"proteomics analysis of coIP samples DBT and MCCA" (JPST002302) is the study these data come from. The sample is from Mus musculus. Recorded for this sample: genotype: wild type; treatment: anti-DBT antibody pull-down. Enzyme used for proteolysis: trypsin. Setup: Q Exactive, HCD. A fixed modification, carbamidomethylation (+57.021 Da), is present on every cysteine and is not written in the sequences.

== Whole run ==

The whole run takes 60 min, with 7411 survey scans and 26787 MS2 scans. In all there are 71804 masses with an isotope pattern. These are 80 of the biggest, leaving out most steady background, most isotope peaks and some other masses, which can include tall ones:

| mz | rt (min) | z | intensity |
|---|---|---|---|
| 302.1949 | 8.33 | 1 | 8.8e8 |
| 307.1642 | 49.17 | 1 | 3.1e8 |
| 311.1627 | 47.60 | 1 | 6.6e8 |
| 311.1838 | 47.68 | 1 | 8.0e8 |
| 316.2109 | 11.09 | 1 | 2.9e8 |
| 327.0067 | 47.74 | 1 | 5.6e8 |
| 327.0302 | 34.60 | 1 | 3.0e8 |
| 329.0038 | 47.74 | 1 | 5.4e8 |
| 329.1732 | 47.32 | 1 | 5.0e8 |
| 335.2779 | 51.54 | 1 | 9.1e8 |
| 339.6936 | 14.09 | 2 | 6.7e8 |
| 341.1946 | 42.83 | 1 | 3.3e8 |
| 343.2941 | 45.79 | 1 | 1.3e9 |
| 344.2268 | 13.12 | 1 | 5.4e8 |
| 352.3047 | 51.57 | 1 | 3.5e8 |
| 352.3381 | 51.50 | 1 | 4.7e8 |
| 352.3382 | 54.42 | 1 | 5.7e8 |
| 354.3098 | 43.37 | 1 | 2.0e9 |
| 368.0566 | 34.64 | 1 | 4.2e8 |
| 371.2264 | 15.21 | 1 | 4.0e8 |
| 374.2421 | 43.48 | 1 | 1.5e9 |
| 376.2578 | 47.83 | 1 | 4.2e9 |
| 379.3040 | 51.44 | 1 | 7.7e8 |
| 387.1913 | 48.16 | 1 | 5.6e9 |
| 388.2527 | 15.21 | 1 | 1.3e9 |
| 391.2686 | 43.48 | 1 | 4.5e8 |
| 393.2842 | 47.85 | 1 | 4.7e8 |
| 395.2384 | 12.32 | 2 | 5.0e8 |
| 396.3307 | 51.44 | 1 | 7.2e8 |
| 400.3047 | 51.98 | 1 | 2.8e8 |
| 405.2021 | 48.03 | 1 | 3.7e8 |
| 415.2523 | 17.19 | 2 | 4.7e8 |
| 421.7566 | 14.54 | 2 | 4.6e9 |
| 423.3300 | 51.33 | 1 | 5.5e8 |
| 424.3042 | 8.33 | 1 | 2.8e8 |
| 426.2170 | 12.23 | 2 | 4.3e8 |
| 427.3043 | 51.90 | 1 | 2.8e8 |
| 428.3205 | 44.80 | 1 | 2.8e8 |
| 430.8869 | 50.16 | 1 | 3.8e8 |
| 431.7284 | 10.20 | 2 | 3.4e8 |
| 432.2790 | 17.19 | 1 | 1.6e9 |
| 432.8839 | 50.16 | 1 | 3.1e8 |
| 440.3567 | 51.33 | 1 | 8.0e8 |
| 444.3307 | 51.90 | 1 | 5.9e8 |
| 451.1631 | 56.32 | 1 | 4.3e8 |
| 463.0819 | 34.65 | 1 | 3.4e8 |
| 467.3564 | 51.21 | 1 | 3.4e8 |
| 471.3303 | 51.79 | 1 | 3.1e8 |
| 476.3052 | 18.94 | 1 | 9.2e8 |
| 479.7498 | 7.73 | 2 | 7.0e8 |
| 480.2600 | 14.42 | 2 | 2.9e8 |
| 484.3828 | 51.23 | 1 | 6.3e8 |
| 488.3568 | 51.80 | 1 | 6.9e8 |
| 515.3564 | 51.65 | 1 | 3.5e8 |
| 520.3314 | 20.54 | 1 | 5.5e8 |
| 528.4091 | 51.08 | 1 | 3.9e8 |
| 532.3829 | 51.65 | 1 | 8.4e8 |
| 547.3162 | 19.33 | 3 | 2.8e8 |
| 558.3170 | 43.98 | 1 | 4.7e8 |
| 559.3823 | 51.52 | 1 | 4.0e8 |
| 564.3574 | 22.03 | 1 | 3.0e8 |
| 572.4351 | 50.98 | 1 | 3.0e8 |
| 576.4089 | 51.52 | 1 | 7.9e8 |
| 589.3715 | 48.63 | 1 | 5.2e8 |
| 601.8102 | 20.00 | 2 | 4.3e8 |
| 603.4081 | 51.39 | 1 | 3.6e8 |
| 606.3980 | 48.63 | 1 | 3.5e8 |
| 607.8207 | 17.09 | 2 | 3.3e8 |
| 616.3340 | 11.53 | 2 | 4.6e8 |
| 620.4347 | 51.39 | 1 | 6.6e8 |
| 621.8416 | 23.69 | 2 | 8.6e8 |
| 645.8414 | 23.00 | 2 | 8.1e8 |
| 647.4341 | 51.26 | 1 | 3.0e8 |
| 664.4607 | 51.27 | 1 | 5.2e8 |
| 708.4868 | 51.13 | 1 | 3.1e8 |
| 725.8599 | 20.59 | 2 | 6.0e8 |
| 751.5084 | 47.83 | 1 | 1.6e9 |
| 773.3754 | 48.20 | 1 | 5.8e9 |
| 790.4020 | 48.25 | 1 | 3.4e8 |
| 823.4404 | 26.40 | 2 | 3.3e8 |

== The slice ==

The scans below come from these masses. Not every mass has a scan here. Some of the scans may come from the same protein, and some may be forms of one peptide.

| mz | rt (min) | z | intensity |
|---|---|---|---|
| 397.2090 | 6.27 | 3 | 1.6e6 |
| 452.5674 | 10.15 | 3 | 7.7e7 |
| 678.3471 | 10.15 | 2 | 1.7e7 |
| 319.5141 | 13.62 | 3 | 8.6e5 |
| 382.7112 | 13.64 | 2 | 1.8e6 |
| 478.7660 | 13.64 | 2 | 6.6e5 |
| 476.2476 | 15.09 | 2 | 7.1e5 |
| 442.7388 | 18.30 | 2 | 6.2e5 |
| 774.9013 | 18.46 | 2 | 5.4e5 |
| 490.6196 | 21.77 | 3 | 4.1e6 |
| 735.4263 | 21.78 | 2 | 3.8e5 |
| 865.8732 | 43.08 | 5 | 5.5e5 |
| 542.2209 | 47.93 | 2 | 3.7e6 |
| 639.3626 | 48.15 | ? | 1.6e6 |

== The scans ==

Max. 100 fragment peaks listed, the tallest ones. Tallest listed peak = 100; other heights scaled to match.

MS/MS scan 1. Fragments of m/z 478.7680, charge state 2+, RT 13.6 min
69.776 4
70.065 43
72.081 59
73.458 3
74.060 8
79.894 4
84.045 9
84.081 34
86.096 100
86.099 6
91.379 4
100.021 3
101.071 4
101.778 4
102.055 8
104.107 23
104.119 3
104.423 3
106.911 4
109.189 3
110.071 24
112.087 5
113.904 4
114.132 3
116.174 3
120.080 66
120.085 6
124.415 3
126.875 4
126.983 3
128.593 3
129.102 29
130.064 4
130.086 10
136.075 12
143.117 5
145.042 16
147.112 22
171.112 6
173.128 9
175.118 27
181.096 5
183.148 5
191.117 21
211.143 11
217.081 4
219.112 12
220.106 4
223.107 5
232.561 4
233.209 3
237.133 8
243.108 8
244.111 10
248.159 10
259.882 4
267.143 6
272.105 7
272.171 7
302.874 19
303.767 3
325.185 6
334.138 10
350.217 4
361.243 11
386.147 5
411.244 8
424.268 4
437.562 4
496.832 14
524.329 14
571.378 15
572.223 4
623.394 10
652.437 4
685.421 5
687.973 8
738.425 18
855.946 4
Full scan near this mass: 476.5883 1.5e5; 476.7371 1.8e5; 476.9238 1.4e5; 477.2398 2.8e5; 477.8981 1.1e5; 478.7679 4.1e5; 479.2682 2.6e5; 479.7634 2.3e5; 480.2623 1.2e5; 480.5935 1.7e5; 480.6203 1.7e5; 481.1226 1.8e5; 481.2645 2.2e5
Fragment ions: [(86.096, "immonium L/I"), (120.080, "immonium F"), (72.081, "immonium V"), (175.118, "y1"), (110.071, "immonium H"), (191.117, "a2"), (738.425, "y6"), (524.329, "y4"), (219.112, "b2"), (334.138, "b3"), (623.394, "y5"), (411.244, "y3"), (237.133, "int VH"), (112.087, "immonium R-NH3"), (350.217, "int IVH")]
Proposed peptide: FADVIVHR
ID confidence: 95%

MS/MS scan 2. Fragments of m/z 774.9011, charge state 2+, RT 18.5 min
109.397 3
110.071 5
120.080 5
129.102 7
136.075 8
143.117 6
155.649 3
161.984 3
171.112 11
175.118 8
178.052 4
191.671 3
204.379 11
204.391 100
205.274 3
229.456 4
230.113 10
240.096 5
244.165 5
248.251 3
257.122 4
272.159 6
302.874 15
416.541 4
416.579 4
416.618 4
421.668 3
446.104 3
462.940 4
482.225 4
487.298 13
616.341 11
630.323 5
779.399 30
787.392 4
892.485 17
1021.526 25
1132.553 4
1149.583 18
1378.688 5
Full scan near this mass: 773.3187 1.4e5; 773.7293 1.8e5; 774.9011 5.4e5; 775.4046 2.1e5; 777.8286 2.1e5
Fragment ions: [(779.399, "y6"), (1021.526, "y8"), (1149.583, "y9"), (892.485, "y7"), (487.298, "y4"), (171.112, "b2"), (616.341, "y5"), (230.113, "int TQ"), (175.118, "y1"), (136.075, "immonium Y"), (272.159, "b3"), (143.117, "a2"), (1378.688, "y11"), (630.323, "y10-H2O++"), (244.165, "a3"), (1132.553, "y9-NH3"), (257.122, "int QQ")]
Proposed peptide: VATQQEIYEAQLR
ID confidence: 99%

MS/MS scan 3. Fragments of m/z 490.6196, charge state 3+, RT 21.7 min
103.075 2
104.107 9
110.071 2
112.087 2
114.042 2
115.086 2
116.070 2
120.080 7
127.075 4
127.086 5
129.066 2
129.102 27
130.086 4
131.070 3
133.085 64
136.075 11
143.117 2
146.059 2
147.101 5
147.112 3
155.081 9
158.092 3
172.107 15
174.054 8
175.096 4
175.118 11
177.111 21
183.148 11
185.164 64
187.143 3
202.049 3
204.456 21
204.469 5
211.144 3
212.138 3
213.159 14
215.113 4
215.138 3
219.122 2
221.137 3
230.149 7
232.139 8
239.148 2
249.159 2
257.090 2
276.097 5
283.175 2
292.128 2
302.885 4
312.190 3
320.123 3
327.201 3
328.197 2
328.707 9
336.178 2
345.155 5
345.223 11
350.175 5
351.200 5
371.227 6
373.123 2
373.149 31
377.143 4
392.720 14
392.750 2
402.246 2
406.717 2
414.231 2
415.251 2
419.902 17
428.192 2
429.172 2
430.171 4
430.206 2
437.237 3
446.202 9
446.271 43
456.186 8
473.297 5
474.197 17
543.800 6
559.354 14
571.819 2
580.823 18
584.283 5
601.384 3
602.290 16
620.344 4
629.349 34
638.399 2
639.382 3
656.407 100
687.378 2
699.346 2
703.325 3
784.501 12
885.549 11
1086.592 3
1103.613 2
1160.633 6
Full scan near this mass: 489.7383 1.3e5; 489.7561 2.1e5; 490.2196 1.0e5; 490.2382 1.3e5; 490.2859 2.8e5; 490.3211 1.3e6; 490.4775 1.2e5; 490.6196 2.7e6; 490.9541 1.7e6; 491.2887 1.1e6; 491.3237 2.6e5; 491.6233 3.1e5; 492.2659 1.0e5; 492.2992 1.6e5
Fragment ions: [(656.407, "y6"), (185.164, "a2"), (446.271, "y4"), (629.349, "y11++"), (373.149, "int PGW(diox)"), (580.823, "y10++"), (419.902, "y11+++"), (474.197, "int PGW(diox)T"), (602.290, "int PGW(diox)TK"), (213.159, "b2"), (559.354, "y5"), (784.501, "y7"), (345.223, "y3"), (175.118, "y1"), (885.549, "y8"), (183.148, "int PI-CO"), (328.707, "y6++"), (155.081, "int PG"), (232.139, "y2"), (230.149, "int TK"), (1160.633, "y10"), (543.800, "y9-NH3++"), (276.097, "int GW(diox)"), (127.086, "int PG-CO"), (377.143, "int GW(diox)T"), (215.113, "y2-NH3"), (620.344, "y11-H2O++"), (215.138, "int IT"), (212.138, "int TK-H2O"), (187.143, "int IT-CO"), (211.144, "int PI"), (312.190, "int PIT"), (639.382, "y6-NH3"), (158.092, "y1-NH3"), (1086.592, "y9-NH3"), (327.201, "int TKP"), (320.123, "int W(diox)T"), (328.197, "y3-NH3"), (571.819, "y10-H2O++"), (1103.613, "y9"), (292.128, "int W(diox)T-CO"), (392.750, "y7++"), (638.399, "y6-H2O"), (112.087, "immonium R-NH3"), (699.346, "int PGW(diox)TKP")]
Proposed peptide: LVPGW(diox)TKPITIGR
ID confidence: 90%

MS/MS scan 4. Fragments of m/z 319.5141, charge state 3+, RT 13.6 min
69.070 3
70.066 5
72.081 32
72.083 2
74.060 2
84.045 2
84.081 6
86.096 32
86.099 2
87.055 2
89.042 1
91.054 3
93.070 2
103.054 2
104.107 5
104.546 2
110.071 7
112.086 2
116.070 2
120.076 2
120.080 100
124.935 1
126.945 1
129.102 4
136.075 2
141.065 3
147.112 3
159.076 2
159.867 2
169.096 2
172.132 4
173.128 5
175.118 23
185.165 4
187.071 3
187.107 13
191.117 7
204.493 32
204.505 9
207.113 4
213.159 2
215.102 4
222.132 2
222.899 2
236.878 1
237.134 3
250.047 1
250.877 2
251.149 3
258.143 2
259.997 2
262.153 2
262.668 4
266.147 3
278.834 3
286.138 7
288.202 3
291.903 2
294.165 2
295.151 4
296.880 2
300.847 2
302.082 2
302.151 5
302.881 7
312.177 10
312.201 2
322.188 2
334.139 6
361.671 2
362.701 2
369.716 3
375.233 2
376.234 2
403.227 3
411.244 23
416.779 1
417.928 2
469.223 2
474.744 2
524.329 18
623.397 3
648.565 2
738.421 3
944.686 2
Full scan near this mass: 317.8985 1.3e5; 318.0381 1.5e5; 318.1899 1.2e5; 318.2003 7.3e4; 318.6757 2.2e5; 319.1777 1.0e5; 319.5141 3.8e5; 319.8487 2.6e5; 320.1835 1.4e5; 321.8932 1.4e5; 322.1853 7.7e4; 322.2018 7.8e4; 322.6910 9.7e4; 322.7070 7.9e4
The same neutral mass as scan 1, in a different charge state and at about the same time. Shared peaks include scan 1's b3, y1, y3, y4, y5 and y6.
Fragment ions: [(120.080, "immonium F"), (72.081, "immonium V"), (86.096, "immonium L/I"), (175.118, "y1"), (411.244, "y3"), (524.329, "y4"), (187.107, "int DV-CO"), (312.177, "y2"), (191.117, "a2"), (286.138, "int ADV"), (110.071, "immonium H"), (334.139, "b3"), (185.165, "int VI-CO"), (215.102, "int DV"), (295.151, "y2-NH3"), (262.668, "y4++"), (738.421, "y6"), (623.397, "y5"), (187.071, "int AD"), (369.716, "y6++"), (237.134, "int VH"), (159.076, "int AD-CO"), (112.086, "immonium R-NH3"), (213.159, "int VI"), (294.165, "y2-H2O"), (312.201, "y5++")]
Proposed peptide: FADVIVHR
ID confidence: 99%

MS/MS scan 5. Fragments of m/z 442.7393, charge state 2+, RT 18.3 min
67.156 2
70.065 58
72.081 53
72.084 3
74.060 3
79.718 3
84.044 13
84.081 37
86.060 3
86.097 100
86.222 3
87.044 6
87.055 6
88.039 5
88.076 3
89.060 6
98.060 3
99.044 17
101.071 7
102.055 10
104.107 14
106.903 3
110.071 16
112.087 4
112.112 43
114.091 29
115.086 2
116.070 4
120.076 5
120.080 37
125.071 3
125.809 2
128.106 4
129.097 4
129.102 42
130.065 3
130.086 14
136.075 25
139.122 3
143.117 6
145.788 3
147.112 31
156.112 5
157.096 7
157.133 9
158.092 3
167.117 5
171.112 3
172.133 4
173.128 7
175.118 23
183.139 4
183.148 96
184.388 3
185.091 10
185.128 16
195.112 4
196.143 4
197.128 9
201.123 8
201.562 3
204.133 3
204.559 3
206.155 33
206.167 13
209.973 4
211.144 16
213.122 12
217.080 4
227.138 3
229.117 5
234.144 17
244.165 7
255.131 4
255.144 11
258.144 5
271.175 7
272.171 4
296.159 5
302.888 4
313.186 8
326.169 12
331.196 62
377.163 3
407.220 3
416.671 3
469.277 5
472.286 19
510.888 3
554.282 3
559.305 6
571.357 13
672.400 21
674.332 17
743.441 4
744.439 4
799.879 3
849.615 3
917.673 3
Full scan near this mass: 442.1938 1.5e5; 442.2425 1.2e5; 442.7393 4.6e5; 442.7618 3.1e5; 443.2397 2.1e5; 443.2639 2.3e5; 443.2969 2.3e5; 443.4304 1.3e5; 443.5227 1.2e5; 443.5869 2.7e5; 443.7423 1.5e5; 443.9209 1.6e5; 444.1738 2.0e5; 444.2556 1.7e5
Fragment ions: [(86.097, "immonium L/I"), (183.148, "a2"), (331.196, "y3"), (70.065, "immonium P"), (129.102, "y1-H2O"), (84.081, "immonium K-NH3"), (147.112, "y1"), (674.332, "y6"), (234.144, "y2"), (211.144, "b2"), (130.086, "y1-NH3"), (326.169, "b3"), (313.186, "y3-H2O"), (559.305, "y5"), (88.039, "immonium D"), (554.282, "b5"), (98.060, "b1")]
Proposed peptide: (+26)-ALDLDPSK
ID confidence: 85%
Runners-up: something else [15%]

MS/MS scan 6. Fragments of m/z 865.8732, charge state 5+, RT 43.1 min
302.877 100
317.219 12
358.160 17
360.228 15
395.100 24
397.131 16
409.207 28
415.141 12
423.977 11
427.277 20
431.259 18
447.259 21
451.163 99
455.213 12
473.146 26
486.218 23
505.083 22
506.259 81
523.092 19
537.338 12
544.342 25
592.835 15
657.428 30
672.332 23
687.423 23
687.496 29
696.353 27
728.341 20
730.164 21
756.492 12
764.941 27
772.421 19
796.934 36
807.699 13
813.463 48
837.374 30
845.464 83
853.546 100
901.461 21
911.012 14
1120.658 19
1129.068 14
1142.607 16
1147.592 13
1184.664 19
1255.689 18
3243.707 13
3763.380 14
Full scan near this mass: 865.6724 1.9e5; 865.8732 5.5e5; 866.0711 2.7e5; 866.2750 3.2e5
Fragment ions: [(853.546, "y8"), (845.464, "y16++"), (506.259, "int PPPVD"), (813.463, "y16-CH4SO++"), (796.934, "y15++"), (657.428, "y6"), (409.207, "int PPVD"), (764.941, "y15-CH4SO++"), (696.353, "int PDLELQ"), (544.342, "y5"), (486.218, "int QELD"), (447.259, "b4"), (901.461, "b8"), (427.277, "y8++"), (1184.664, "y11"), (772.421, "b7"), (431.259, "y4"), (1255.689, "b11"), (358.160, "int DLE"), (1142.607, "b10"), (592.835, "y11++"), (360.228, "b3"), (756.492, "y7"), (317.219, "y3"), (455.213, "int PDLE"), (537.338, "int PVILN")]
Proposed peptide: VFLSPDLELQLQNVVQELDLEIVPPPVDPSM(ox)PVILNIGK as its M+1 isotope
ID confidence: 80%
Runners-up: VFLSPDLELQLQNVVQELDLEIVPPPVDP(ox)SMPVILNIGK as its M+1 isotope [5%]; something else [15%]
The site of the modification is ambiguous.

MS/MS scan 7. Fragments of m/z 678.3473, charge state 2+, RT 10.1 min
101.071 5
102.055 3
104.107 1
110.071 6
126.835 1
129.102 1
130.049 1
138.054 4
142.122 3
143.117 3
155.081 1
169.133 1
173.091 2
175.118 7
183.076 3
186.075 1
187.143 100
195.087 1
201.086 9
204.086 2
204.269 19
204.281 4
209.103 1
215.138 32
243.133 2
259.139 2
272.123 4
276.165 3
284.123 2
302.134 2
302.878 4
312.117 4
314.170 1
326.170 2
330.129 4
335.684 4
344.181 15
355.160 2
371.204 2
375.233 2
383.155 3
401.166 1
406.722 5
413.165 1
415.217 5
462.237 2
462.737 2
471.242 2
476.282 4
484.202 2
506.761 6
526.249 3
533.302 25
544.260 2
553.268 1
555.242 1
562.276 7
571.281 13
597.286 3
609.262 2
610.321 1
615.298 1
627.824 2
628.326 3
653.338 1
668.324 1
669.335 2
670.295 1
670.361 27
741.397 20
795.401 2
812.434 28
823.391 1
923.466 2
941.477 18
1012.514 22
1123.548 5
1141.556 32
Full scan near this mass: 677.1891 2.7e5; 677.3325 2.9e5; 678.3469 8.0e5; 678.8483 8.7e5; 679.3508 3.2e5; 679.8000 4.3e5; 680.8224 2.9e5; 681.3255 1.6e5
Fragment ions: [(187.143, "a2"), (1141.556, "y11"), (215.138, "b2"), (812.434, "y8"), (670.361, "y6"), (533.302, "y5"), (1012.514, "y10"), (741.397, "y7"), (941.477, "y9"), (344.181, "b3"), (571.281, "y11++"), (201.086, "int EA"), (175.118, "y1"), (562.276, "y11-H2O++"), (506.761, "y10++"), (110.071, "immonium H"), (406.722, "y8++"), (415.217, "b4"), (1123.548, "y11-H2O"), (476.282, "y4"), (335.684, "y6++"), (330.129, "int EAE"), (312.117, "int EAE-H2O"), (272.123, "int AEA"), (628.326, "y12++ iso1"), (102.055, "immonium E"), (276.165, "y2"), (526.249, "b5-H2O"), (183.076, "int EA-H2O"), (597.286, "b6-H2O"), (627.824, "y12++"), (471.242, "y9++"), (375.233, "y3"), (795.401, "y8-NH3"), (462.737, "y9-H2O++ iso1"), (544.260, "b5"), (243.133, "int IE"), (173.091, "int EA-CO"), (462.237, "y9-H2O++"), (259.139, "y2-NH3"), (326.170, "b3-H2O"), (923.466, "y9-H2O"), (371.204, "y7++"), (668.324, "b7-H2O"), (195.087, "int HG"), (653.338, "y6-NH3"), (401.166, "int EAEA"), (823.391, "b8"), (314.170, "int IEA"), (615.298, "b6"), (209.103, "int AH")]
Proposed peptide: TIEAEAAHGTVTR
ID confidence: 99%

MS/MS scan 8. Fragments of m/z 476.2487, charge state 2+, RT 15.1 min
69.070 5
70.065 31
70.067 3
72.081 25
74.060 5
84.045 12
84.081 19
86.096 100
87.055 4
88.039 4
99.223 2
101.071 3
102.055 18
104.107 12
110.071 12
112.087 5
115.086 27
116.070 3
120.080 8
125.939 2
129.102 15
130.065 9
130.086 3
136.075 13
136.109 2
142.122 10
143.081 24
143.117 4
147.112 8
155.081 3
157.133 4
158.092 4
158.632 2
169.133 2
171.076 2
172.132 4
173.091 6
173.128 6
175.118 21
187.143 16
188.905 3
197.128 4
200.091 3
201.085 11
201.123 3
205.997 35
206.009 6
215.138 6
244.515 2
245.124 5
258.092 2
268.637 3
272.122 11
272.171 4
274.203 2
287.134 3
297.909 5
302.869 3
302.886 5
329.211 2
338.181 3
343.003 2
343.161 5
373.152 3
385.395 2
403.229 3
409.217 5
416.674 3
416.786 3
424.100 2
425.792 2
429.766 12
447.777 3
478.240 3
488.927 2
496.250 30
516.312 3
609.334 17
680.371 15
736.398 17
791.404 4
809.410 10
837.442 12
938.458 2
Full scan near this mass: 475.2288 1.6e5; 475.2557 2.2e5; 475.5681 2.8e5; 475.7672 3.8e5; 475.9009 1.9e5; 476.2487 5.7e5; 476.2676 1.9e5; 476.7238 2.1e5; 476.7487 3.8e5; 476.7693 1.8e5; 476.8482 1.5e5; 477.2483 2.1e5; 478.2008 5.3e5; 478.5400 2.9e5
Fragment ions: [(86.096, "immonium L/I"), (496.250, "y4"), (115.086, "a2"), (143.081, "b2"), (175.118, "y1"), (102.055, "immonium E"), (609.334, "y5"), (680.371, "y6"), (84.045, "immonium E-H2O"), (272.122, "b3"), (809.410, "y7"), (120.080, "immonium F"), (245.124, "y2-NH3"), (409.217, "y3"), (112.087, "immonium R-NH3"), (343.161, "b4"), (791.404, "y7-H2O"), (158.092, "y1-NH3"), (478.240, "y4-H2O")]
Proposed peptide: AAEAISFSR
ID confidence: 99%

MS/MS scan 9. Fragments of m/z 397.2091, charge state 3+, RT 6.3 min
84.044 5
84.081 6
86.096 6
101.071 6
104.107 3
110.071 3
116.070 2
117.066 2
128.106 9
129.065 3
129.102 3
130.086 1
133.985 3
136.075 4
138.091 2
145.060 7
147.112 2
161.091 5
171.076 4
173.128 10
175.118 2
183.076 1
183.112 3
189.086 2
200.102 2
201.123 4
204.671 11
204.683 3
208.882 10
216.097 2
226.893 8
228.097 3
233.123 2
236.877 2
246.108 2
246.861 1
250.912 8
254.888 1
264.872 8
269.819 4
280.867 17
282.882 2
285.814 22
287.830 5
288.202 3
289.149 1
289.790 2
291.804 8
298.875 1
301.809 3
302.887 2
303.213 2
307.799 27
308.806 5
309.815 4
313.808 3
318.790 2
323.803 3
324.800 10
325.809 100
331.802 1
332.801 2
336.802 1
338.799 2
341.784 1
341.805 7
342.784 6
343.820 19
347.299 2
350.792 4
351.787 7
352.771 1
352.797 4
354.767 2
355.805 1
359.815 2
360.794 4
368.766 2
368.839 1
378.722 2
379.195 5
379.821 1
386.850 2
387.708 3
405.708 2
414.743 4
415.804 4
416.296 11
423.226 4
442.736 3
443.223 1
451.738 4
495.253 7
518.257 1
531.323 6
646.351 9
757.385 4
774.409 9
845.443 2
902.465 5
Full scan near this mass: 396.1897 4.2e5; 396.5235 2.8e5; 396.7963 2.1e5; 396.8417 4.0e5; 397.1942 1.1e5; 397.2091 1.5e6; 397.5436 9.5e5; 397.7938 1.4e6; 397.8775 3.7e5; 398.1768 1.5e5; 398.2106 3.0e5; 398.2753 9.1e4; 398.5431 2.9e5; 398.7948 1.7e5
Fragment ions: [(416.296, "y3"), (173.128, "a2"), (774.409, "y6"), (646.351, "y5"), (495.253, "y9++"), (101.071, "immonium Q"), (86.096, "immonium L/I"), (84.081, "immonium K-NH3"), (531.323, "y4"), (379.195, "y6-NH3++"), (902.465, "y8"), (84.044, "immonium Q-NH3"), (451.738, "y8++"), (201.123, "b2"), (423.226, "y7++"), (757.385, "y6-NH3"), (442.736, "y8-H2O++"), (387.708, "y6++"), (183.112, "b2-H2O"), (129.102, "y1-H2O"), (147.112, "y1"), (303.213, "y2"), (845.443, "y7"), (443.223, "y8-NH3++"), (130.086, "y1-NH3")]
Proposed peptide: VTSGAQDDLRK
ID confidence: 99%

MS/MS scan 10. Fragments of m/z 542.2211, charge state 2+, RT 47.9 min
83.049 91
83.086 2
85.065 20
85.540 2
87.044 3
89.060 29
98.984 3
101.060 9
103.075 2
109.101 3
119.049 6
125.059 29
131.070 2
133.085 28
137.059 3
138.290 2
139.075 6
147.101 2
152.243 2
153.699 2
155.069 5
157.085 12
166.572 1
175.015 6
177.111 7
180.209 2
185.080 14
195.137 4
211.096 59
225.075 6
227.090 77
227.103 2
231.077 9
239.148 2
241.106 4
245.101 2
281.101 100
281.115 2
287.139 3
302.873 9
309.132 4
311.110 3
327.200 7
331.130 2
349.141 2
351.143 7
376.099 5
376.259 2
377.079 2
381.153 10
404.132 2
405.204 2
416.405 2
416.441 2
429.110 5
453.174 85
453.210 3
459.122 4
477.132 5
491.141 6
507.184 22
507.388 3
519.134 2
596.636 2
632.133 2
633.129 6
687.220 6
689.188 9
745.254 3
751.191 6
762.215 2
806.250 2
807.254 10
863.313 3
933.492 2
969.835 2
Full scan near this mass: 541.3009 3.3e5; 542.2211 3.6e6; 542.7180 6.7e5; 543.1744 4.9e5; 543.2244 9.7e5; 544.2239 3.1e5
Fragment ions: none made
Proposed peptide: no peptide assigned

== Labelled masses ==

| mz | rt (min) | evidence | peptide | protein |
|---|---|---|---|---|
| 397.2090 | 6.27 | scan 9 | VTSGAQDDLRK | Spg7 |
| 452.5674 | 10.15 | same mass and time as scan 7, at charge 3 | TIEAEAAHGTVTR | Idh2 |
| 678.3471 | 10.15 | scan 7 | TIEAEAAHGTVTR | Idh2 |
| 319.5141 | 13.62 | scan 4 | FADVIVHR | Dis3l2 (or a close relative) |
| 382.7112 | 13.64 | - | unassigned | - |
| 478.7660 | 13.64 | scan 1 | FADVIVHR | Dis3l2 (or a close relative) |
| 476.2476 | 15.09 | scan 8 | AAEAISFSR | Spg7 |
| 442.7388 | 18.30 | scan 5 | (+26)-ALDLDPSK | Acaa2 |
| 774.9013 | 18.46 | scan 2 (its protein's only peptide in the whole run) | VATQQEIYEAQLR | Rnf207 (rests on one peptide) |
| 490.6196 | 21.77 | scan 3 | LVPGW(diox)TKPITIGR | Idh2 |
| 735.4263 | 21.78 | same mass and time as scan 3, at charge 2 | LVPGW(diox)TKPITIGR | Idh2 |
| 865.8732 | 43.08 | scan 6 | VFLSPDLELQLQNVVQELDLEIVPPPVDPSM(ox)PVILNIGK as its M+1 isotope (site uncertain) | Dhx9 |
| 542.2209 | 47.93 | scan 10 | unassigned | - |
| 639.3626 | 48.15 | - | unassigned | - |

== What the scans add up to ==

- Scans 3 and 7: 2 peptides of Isocitrate dehydrogenase [NADP], mitochondrial (Idh2, P54071). These scans cover residues 160-172 and 341-353 of its 452 residues.
- Scans 8 and 9: 2 peptides of Mitochondrial inner membrane m-AAA protease component paraplegin (Spg7, Q3ULF4). These scans cover residues 634-653 of its 781 residues.